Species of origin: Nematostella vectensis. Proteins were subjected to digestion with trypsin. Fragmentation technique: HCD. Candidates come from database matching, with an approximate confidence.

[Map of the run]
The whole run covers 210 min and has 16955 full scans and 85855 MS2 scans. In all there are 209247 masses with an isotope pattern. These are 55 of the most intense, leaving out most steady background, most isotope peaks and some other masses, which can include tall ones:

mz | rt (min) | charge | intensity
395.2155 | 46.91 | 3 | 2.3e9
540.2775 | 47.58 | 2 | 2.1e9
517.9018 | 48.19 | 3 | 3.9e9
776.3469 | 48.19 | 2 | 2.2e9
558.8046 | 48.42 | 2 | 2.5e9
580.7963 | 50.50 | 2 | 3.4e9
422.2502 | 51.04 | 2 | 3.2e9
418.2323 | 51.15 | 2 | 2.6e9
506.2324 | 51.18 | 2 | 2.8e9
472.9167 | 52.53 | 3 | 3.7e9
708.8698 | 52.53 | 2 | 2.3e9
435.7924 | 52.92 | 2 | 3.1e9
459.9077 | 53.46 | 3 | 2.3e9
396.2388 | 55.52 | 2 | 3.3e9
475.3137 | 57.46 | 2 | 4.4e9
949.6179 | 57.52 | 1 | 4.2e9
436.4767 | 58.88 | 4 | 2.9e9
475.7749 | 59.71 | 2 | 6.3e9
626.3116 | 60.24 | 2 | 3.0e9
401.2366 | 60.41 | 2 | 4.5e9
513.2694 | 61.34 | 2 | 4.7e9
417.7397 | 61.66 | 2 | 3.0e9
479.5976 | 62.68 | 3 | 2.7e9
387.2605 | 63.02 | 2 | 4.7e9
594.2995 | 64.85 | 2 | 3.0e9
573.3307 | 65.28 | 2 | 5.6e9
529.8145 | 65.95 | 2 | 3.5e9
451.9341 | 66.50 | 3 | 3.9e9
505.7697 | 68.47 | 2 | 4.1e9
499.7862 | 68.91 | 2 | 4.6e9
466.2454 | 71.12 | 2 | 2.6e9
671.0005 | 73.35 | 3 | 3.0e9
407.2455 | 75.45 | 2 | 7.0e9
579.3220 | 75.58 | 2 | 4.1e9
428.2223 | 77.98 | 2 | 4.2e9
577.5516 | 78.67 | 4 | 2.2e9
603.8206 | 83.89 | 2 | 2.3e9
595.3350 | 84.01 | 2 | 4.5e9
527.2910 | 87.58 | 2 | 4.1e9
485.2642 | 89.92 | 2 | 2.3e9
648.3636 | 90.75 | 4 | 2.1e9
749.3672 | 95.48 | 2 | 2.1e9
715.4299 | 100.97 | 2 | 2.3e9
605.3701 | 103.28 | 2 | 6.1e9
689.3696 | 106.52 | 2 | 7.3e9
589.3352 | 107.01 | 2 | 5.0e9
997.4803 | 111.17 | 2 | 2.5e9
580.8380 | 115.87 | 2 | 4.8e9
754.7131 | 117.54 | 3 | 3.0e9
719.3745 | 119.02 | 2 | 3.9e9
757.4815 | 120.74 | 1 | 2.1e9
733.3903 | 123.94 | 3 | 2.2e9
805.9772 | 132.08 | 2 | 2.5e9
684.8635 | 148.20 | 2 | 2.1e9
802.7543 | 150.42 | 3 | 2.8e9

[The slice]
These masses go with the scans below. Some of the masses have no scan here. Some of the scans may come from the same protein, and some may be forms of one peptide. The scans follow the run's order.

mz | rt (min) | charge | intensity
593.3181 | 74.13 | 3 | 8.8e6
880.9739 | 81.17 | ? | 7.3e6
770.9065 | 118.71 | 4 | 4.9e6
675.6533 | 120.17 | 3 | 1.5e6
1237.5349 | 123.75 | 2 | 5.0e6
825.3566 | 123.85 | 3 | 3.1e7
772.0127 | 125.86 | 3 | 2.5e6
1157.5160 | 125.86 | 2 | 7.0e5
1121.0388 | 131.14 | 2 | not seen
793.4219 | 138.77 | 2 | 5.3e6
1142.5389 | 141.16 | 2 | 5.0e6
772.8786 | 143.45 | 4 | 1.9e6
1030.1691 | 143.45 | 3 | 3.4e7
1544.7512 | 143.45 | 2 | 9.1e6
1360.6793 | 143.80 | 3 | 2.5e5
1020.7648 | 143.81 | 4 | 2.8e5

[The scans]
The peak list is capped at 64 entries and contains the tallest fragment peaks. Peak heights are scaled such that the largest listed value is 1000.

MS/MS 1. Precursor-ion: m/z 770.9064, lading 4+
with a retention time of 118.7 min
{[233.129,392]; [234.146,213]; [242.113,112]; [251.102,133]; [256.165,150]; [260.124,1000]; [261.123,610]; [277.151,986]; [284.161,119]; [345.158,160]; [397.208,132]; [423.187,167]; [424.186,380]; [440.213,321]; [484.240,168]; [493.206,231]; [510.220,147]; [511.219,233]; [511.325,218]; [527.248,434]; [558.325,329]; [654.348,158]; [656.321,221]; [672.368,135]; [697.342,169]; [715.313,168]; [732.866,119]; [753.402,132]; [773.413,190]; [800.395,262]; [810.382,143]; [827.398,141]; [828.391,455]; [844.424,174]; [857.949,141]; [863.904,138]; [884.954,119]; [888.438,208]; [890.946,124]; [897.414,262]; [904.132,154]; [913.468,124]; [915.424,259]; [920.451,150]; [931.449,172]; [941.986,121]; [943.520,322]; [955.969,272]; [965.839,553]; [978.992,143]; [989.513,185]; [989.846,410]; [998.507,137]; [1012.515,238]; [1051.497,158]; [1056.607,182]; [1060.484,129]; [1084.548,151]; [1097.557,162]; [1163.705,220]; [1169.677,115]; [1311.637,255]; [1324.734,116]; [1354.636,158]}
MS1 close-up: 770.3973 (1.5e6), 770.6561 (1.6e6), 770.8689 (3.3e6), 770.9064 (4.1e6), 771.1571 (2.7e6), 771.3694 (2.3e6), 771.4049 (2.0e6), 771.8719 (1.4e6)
Labelled peaks:
y5	558.325
y6 +N	672.368
y7 +T	773.413
y9 +GL	943.520
y10 +L	1056.607
y11 +I	1169.677
y16^2	884.954
y26^3	965.839
y27^3 +A	989.513
b17^2	955.969
b18^2 +I	1012.515
b20^2 +LG	1097.557
y6-18	654.348
y27^3 M+1	989.846
Peptide: IASVIARDEGWLAEHMMILGLTNPEGKK via the M+1 peak - 90%

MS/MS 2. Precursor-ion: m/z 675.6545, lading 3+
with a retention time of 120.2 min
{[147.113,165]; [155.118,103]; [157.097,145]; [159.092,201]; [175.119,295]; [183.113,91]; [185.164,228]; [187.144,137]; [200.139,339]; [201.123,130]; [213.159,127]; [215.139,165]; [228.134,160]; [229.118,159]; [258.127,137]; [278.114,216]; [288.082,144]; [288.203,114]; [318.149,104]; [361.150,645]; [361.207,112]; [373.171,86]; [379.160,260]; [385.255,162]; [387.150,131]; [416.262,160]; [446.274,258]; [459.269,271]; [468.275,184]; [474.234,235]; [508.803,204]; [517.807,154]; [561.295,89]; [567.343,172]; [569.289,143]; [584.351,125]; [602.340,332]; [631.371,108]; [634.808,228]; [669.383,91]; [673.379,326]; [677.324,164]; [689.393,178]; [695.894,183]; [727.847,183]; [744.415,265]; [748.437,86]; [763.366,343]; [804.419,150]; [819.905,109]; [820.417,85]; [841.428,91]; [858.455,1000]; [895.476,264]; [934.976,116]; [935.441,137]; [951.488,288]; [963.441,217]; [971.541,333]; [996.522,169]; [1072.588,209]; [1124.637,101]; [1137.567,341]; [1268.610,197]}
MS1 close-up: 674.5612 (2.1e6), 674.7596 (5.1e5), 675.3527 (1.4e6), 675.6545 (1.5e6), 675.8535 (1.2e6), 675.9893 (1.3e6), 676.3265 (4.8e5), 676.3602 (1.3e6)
Labelled peaks:
y1 +R	175.119
y2 +L	288.203
y4 +GT	446.274
y5 +D	561.295
y6 +K	689.393
y7 +D	804.419
y8 +F	951.488
y9 +W	1137.567
y9^2	569.289
y10 +M	1268.610
y10^2	634.808
y11^2 +W	727.847
y12^2 +A	763.366
y13^2 +I	819.905
y16^2 +GDD	963.441
b2 +VG	157.097
b4 +DD	387.150
GDD internal	288.082
Imm-W	159.092
Peptide: VGDDIAWMWFDKDGTLR - 99%

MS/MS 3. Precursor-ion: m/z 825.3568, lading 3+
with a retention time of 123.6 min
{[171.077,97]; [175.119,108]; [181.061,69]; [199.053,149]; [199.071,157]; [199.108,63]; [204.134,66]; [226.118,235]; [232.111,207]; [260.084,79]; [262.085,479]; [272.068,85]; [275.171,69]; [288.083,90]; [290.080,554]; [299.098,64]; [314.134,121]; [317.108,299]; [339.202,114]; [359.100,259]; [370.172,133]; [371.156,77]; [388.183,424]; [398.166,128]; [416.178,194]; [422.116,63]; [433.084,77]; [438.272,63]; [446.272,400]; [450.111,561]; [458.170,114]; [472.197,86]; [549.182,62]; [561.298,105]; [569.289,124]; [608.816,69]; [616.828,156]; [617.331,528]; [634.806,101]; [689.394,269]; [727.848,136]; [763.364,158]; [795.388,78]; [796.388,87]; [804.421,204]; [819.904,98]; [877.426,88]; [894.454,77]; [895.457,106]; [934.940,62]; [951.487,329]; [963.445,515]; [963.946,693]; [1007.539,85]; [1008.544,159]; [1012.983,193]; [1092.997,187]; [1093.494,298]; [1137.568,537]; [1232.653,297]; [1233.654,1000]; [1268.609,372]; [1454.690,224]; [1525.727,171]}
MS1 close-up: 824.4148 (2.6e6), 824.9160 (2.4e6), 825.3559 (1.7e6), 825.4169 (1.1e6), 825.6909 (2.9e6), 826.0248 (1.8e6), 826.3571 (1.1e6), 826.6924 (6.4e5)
Compared with scan 2, the neutral mass is about 449.11 Da heavier. Shared peaks include that scan's y9, y9^2, y10, y10^2, y11^2, y12^2, y13^2 and y16^2.
Labelled peaks:
y1 +R	175.119
y4 +GTL	446.272
y5 +D	561.298
y6 +K	689.394
y7 +D	804.421
y8 +F	951.487
y9 +W	1137.568
y9^2	569.289
y10 +M	1268.609
y10^2	634.806
y11 +W	1454.690
y11^2	727.848
y12 +A	1525.727
y12^2	763.364
y13^2 +I	819.904
y14^2 +D	877.426
y15^2 +D	934.940
y16^2 +G	963.445
y17^2 +V	1012.983
y18^2 +C[Carbamidomethyl]	1092.997
b2 +C[Carbamidomethyl]E	290.080
b3 +C[Carbamidomethyl]	450.111
b4 +V	549.182
b2-18	272.068
a2	262.085
a3	422.116
GDD internal	288.083
DKDG internal	416.178
y16^2 M+1	963.946
y18^2 M+1	1093.494
Peptide: C[Carbamidomethyl]EC[Carbamidomethyl]VGDDIAWMWFDKDGTLR - 99%

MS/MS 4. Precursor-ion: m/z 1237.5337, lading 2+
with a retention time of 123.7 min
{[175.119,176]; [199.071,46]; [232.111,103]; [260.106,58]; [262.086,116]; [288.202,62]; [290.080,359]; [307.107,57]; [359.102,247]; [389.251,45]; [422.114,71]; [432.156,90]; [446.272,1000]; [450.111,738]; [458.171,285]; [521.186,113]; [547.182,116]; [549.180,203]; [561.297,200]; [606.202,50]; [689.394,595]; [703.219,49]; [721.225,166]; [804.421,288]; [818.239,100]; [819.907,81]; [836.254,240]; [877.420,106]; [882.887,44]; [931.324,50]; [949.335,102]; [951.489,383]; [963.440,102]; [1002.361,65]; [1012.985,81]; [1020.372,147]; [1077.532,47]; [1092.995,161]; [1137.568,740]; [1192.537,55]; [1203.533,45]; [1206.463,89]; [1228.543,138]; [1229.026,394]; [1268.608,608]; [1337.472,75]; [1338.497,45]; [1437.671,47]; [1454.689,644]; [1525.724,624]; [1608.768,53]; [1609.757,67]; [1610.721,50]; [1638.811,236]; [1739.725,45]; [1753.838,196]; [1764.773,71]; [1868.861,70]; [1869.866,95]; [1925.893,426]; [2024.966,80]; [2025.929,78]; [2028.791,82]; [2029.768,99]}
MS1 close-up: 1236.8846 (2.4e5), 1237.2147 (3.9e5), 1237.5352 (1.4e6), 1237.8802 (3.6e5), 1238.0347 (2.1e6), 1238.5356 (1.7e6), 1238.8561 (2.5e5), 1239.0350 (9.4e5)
Same neutral mass as scan 3, at another charge and at about the same time. The peaks in common include that scan's y10, y11, y12, y13^2, y14^2, y16^2, y17^2 and y18^2.
Labelled peaks:
y1 +R	175.119
y2 +L	288.202
y3 +T	389.251
y4 +G	446.272
y5 +D	561.297
y6 +K	689.394
y7 +D	804.421
y8 +F	951.489
y9 +W	1137.568
y10 +M	1268.608
y11 +W	1454.689
y12 +A	1525.724
y13 +I	1638.811
y13^2	819.907
y14 +D	1753.838
y14^2	877.420
y15 +D	1868.861
y16 +G	1925.893
y16^2	963.440
y17 +V	2024.966
y17^2	1012.985
y18^2 +C[Carbamidomethyl]	1092.995
b2 +C[Carbamidomethyl]E	290.080
b3 +C[Carbamidomethyl]	450.111
b4 +V	549.180
b5 +G	606.202
b6 +D	721.225
b7 +D	836.254
b8 +I	949.335
b9 +A	1020.372
b10 +W	1206.463
b16	2028.791
y11-17	1437.671
b6-18	703.219
b7-18	818.239
b8-18	931.324
b9-18	1002.361
a2	262.086
a3	422.114
a4	521.186
p-17^2	1229.026
C[Carbamidomethyl]V-28 internal	232.111
C[Carbamidomethyl]V internal	260.106
C[Carbamidomethyl]VGD internal	432.156
y15 M+1	1869.866
Peptide: C[Carbamidomethyl]EC[Carbamidomethyl]VGDDIAWMWFDKDGTLR - 99%

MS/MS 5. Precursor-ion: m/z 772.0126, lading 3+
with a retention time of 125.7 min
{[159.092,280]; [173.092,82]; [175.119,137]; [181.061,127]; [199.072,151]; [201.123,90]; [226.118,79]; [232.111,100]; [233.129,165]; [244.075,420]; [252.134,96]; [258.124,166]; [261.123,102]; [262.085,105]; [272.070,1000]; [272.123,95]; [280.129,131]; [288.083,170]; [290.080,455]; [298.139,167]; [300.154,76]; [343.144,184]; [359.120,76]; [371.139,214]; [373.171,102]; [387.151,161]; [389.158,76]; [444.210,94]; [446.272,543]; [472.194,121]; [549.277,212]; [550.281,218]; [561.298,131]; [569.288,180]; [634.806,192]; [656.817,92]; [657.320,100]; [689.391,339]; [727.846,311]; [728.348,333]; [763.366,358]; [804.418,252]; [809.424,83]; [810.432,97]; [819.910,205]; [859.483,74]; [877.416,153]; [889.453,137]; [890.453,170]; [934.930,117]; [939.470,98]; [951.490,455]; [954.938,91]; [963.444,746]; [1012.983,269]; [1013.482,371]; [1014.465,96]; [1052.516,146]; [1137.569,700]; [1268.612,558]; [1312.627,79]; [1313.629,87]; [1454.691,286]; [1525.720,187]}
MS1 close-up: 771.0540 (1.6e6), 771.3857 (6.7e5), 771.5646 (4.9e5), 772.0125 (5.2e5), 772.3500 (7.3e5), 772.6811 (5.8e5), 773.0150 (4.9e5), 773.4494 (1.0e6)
Relative to scan 3, this peptide measures about 160.03 Da lighter. Recurring here: that scan's y11^2, y12, y12^2, y13^2, y14^2, y15^2, y16^2 and y17^2. Moved by the same mass: that scan's b3 to 290.080 (b2 here).
Labelled peaks:
y1 +R	175.119
y4 +GTL	446.272
y5 +D	561.298
y6 +K	689.391
y7 +D	804.418
y8 +F	951.490
y9 +W	1137.569
y9^2	569.288
y10 +M	1268.612
y10^2	634.806
y11 +W	1454.691
y11^2	727.846
y12 +A	1525.720
y12^2	763.366
y13^2 +I	819.910
y14^2 +D	877.416
y15^2 +D	934.930
y16^2 +G	963.444
y17^2 +V	1012.983
b2 +EC[Carbamidomethyl]	290.080
y16-17^2	954.938
b2-18	272.070
b3-18	371.139
a2	262.085
AW internal	258.124
VGD internal	272.123
GDD internal	288.083
DIA internal	300.154
VGDD internal	387.151
Imm-W	159.092
y11^2 M+1	728.348
y17^2 M+1	1013.482
Peptide: EC[Carbamidomethyl]VGDDIAWMWFDKDGTLR - 99%

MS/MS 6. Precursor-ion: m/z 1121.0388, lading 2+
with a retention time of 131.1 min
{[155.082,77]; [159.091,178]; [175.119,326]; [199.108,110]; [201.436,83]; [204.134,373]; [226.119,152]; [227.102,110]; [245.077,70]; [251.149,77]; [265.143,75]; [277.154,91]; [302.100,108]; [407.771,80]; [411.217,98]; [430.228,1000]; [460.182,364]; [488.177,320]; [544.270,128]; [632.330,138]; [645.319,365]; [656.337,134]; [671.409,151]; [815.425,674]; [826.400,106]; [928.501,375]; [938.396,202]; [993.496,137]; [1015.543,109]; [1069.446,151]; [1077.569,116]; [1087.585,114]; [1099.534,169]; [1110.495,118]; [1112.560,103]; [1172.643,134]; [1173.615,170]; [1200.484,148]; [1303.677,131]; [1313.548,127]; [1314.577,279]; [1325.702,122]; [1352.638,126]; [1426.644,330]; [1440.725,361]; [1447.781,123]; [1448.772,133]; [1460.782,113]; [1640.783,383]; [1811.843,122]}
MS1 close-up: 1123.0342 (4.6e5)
Labelled peaks:
y2 +GK	204.134
y4 +PE	430.228
y5 +N	544.270
y6 +T	645.319
y8 +GL	815.425
y9 +L	928.501
y11 +MI	1172.643
y12 +M	1303.677
y13 +H	1440.725
y15 +AE	1640.783
b2 +DE	245.077
b3 +G	302.100
b4 +W	488.177
b8	938.396
b9 +M	1069.446
b10 +M	1200.484
b11 +I	1313.548
b12 +L	1426.644
b16	1811.843
a4	460.182
PE-28 internal	199.108
PE internal	227.102
Imm-W	159.091
Peptide: DEGWLAEHMMILGLTNPEGK - 99%

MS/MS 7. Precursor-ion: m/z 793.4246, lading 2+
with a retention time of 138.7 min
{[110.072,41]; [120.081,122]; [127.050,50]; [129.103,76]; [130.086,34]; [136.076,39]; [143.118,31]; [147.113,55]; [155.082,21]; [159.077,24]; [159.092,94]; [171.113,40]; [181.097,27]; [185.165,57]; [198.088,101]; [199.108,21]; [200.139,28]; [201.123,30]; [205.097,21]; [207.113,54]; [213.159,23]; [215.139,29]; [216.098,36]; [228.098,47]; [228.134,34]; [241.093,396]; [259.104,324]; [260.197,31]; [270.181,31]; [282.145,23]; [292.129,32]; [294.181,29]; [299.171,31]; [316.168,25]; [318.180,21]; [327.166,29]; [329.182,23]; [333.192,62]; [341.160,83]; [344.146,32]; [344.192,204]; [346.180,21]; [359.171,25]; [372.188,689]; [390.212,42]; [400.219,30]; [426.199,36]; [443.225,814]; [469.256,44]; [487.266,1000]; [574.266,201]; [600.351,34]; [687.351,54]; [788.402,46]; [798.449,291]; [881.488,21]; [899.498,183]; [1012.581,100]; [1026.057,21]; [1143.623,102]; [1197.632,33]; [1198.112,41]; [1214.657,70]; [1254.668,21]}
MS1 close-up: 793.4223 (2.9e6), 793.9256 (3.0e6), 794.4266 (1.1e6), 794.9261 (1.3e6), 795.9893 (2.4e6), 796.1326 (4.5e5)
Labelled peaks:
y1 +K	147.113
y2 +W	333.192
y3 +G	390.212
y4 +P	487.266
y5 +I	600.351
y7 +PT	798.449
y8 +T	899.498
y9 +L	1012.581
y10 +M	1143.623
y11 +A	1214.657
b2 +[Carbamyl]-TN	259.104
b3 +L	372.188
b4 +A	443.225
b5 +M	574.266
b6 +L	687.351
b7 +T	788.402
y1-18	129.103
y1-17	130.086
y2-17	316.168
y4-18	469.256
y8-18	881.488
y11-17	1197.632
b2-18	241.093
b4-17	426.199
a3	344.192
PG internal	155.082
TP-28 internal	171.113
TP-18 internal	181.097
TP internal	199.108
NL-28 internal	200.139
LT internal	215.139
NL internal	228.134
NLA internal	299.171
PGW internal	341.160
MLT internal	346.180
Imm-W	159.092
Peptide: [Carbamyl]-TNLAMLTPTIPGWK - 90%

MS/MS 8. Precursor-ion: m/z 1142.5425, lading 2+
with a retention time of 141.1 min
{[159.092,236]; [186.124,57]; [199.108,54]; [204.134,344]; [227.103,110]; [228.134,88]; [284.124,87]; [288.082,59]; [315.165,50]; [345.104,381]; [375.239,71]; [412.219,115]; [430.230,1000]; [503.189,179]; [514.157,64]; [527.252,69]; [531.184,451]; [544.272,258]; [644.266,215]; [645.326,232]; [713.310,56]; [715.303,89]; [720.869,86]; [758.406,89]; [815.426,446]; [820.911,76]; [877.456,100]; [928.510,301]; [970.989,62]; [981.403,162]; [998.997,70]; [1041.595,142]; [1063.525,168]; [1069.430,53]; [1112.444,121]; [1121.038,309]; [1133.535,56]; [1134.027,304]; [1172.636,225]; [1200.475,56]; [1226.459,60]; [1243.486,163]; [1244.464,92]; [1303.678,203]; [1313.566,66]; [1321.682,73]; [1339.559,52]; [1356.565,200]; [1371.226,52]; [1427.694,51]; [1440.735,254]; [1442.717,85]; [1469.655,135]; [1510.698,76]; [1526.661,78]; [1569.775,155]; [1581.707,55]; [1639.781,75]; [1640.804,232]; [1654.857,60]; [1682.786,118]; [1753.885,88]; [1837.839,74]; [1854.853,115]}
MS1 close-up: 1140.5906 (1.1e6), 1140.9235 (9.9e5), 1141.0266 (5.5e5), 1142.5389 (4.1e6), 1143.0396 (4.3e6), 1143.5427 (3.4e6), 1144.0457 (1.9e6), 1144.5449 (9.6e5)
Relative to scan 6, the neutral mass is about 43.01 Da heavier. The peaks in common include that scan's y5, y6, y8, y9, y11, y12, y13 and y15. Shifted by that mass: that scan's b2 to 288.082, b3 to 345.104, b4 to 531.184, b8 to 981.403, b9 to 1112.444.
Labelled peaks:
y2 +GK	204.134
y4 +PE	430.230
y5 +N	544.272
y6 +T	645.326
y7 +L	758.406
y8 +G	815.426
y9 +L	928.510
y10 +I	1041.595
y11 +M	1172.636
y12 +M	1303.678
y13 +H	1440.735
y13^2	720.869
y14 +E	1569.775
y15 +A	1640.804
y15^2	820.911
y16 +L	1753.885
y16^2	877.456
y18^2 +GW	998.997
y19^2 +E	1063.525
b2 +[Carbamyl]-DE	288.082
b3 +G	345.104
b4 +W	531.184
b5 +L	644.266
b6 +A	715.303
b8 +EH	981.403
b9 +M	1112.444
b10 +M	1243.486
b11 +I	1356.565
b12 +L	1469.655
b13 +G	1526.661
b16 +LTN	1854.853
y2-18	186.124
y3-18	315.165
y4-18	412.219
y5-17	527.252
b16-17	1837.839
a4	503.189
p-18^2	1133.535
p-17^2	1134.027
PE-28 internal	199.108
PE internal	227.103
PEG internal	284.124
Imm-W	159.092
Peptide: [Carbamyl]-DEGWLAEHMMILGLTNPEGK - 85%

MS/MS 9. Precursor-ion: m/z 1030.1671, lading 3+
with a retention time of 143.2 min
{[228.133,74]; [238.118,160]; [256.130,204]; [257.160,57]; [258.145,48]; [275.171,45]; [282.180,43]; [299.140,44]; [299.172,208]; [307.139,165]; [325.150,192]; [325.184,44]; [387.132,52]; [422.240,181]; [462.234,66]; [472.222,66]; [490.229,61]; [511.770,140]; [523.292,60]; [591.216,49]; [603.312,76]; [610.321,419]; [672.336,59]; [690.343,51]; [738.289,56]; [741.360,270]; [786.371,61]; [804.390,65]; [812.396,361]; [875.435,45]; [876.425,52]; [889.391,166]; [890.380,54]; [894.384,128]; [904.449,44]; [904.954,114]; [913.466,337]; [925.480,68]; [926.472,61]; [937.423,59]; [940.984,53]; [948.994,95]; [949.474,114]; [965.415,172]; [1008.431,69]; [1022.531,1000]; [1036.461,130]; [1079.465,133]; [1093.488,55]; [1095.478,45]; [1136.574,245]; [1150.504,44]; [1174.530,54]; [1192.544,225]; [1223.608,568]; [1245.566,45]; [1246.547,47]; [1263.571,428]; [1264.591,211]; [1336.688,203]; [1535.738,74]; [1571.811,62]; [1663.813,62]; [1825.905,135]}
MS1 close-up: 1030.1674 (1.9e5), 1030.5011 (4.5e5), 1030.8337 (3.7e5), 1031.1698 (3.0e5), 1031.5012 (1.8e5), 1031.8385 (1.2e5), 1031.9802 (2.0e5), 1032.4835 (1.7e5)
Labelled peaks:
y2 +QK	275.171
y3 +F	422.240
y4 +T	523.292
y5 +S	610.321
y6 +M	741.360
y7 +A	812.396
y8 +I	925.480
y9 +P	1022.531
y9^2	511.770
y10 +N	1136.574
y11 +S	1223.608
y12 +L	1336.688
y17	1825.905
y17^2	913.466
y18^2 +A	948.994
b3 +AIN	299.172
b8	889.391
b9 +F	1036.461
b10 +G	1093.488
b11 +V	1192.544
b12 +A	1263.571
y2-18	257.160
y2-17	258.145
y11-18^2	603.312
y17-18^2	904.449
y17-17^2	904.954
b11-18	1174.530
b12-18	1245.566
b12-17	1246.547
IN internal	228.133
PGT-18 internal	238.118
PGT internal	256.130
PIA internal	282.180
INP internal	325.184
PEC[Carbamidomethyl] internal	387.132
FLSN internal	462.234
PGTSF internal	490.229
PEC[Carbamidomethyl]GFF internal	738.289
Peptide: AINPEC[Carbamidomethyl]GFFGVAPGTSFLSNPIAMSTFQK - 99%

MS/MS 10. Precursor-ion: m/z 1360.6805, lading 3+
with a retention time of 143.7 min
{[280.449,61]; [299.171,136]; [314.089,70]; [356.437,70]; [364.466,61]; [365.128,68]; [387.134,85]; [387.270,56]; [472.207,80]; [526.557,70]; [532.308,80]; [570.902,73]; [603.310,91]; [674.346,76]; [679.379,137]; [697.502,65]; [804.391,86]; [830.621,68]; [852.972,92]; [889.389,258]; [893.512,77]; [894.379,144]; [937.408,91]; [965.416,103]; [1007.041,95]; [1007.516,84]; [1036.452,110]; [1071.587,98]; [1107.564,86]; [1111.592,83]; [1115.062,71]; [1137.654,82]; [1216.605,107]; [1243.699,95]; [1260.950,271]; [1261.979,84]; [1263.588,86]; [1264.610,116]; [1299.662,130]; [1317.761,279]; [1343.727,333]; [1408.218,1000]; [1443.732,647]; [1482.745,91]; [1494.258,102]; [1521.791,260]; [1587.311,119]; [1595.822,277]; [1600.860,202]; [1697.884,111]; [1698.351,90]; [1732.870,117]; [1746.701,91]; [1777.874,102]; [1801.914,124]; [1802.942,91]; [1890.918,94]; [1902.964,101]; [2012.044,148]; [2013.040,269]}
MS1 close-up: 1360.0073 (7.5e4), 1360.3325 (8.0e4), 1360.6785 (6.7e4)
Labelled peaks:
y5	532.308
y6 +F	679.379
y8 +TI	893.512
y16	1801.914
y18 +PI	2012.044
y26^2	1408.218
y27^2 +A	1443.732
y29^2 +GV	1521.791
b3 +AIN	299.171
b8	889.389
b9 +F	1036.452
b12 +GVA	1263.588
C[Carbamidomethyl]GF internal	365.128
PEC[Carbamidomethyl] internal	387.134
PGTSFL internal	603.310
y18 M+1	2013.040
Peptide: AINPEC[Carbamidomethyl]GFFGVAPGTSFLSNPIAMSTFQKDTIFTNVAK via the M+2 peak - 90%

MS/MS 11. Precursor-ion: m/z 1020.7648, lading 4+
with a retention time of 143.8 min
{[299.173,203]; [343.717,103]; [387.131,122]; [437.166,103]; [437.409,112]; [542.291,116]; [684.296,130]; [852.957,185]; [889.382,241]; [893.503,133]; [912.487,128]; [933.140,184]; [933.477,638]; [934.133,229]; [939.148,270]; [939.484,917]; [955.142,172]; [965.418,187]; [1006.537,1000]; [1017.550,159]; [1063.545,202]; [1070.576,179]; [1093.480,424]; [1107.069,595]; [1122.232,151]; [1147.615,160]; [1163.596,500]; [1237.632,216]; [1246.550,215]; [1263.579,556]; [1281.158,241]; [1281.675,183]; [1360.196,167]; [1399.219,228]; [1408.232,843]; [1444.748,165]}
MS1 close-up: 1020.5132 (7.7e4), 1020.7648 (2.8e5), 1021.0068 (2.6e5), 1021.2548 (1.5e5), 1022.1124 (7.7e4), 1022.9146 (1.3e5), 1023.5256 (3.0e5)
Labelled peaks:
y8	893.503
y18^2	1006.537
y19^2 +N	1063.545
y20^2 +S	1107.069
y21^2 +L	1163.596
y26^2	1408.232
y26^3	939.148
b3 +AIN	299.173
b8	889.382
b10 +FG	1093.480
b12 +VA	1263.579
y26-18^2	1399.219
b12-17	1246.550
PEC[Carbamidomethyl] internal	387.131
y26^3 M+1	939.484
Peptide: AINPEC[Carbamidomethyl]GFFGVAPGTSFLSNPIAMSTFQKDTIFTNVAK via the M+2 peak - 60%

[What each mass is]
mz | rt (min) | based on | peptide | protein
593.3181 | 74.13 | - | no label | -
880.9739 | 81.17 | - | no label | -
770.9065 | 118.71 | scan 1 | IASVIARDEGWLAEHMMILGLTNPEGKK via the M+1 peak | phosphoenolpyruvate carboxykinase (GTP) (A7S417)
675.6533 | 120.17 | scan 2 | VGDDIAWMWFDKDGTLR | phosphoenolpyruvate carboxykinase (GTP) (A7S417)
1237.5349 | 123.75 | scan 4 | C[Carbamidomethyl]EC[Carbamidomethyl]VGDDIAWMWFDKDGTLR | phosphoenolpyruvate carboxykinase (GTP) (A7S417)
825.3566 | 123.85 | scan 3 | C[Carbamidomethyl]EC[Carbamidomethyl]VGDDIAWMWFDKDGTLR | phosphoenolpyruvate carboxykinase (GTP) (A7S417)
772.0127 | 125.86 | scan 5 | EC[Carbamidomethyl]VGDDIAWMWFDKDGTLR | phosphoenolpyruvate carboxykinase (GTP) (A7S417)
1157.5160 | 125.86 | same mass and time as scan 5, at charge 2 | EC[Carbamidomethyl]VGDDIAWMWFDKDGTLR | phosphoenolpyruvate carboxykinase (GTP) (A7S417)
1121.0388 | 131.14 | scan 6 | DEGWLAEHMMILGLTNPEGK | phosphoenolpyruvate carboxykinase (GTP) (A7S417)
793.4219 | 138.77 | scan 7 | [Carbamyl]-TNLAMLTPTIPGWK | phosphoenolpyruvate carboxykinase (GTP) (A7S417)
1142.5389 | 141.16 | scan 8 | [Carbamyl]-DEGWLAEHMMILGLTNPEGK | phosphoenolpyruvate carboxykinase (GTP) (A7S417)
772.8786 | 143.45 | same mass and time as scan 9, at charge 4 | AINPEC[Carbamidomethyl]GFFGVAPGTSFLSNPIAMSTFQK | phosphoenolpyruvate carboxykinase (GTP) (A7S417)
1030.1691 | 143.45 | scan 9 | AINPEC[Carbamidomethyl]GFFGVAPGTSFLSNPIAMSTFQK | phosphoenolpyruvate carboxykinase (GTP) (A7S417)
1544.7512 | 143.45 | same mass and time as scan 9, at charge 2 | AINPEC[Carbamidomethyl]GFFGVAPGTSFLSNPIAMSTFQK | phosphoenolpyruvate carboxykinase (GTP) (A7S417)
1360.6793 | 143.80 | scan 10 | AINPEC[Carbamidomethyl]GFFGVAPGTSFLSNPIAMSTFQKDTIFTNVAK via the M+2 peak | phosphoenolpyruvate carboxykinase (GTP) (A7S417)
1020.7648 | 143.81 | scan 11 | AINPEC[Carbamidomethyl]GFFGVAPGTSFLSNPIAMSTFQKDTIFTNVAK via the M+2 peak (uncertain) | phosphoenolpyruvate carboxykinase (GTP) (A7S417), if the peptide is right

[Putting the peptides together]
- Scans 1, 2, 3, 4, 5, 6, 7, 8, 9 and 10: 8 peptides of phosphoenolpyruvate carboxykinase (GTP) (NEMVEDRAFT_v1g166171, A7S417). These scans cover residues 246-273 and 287-358 of its 627 residues. Scan 11 may belong here too.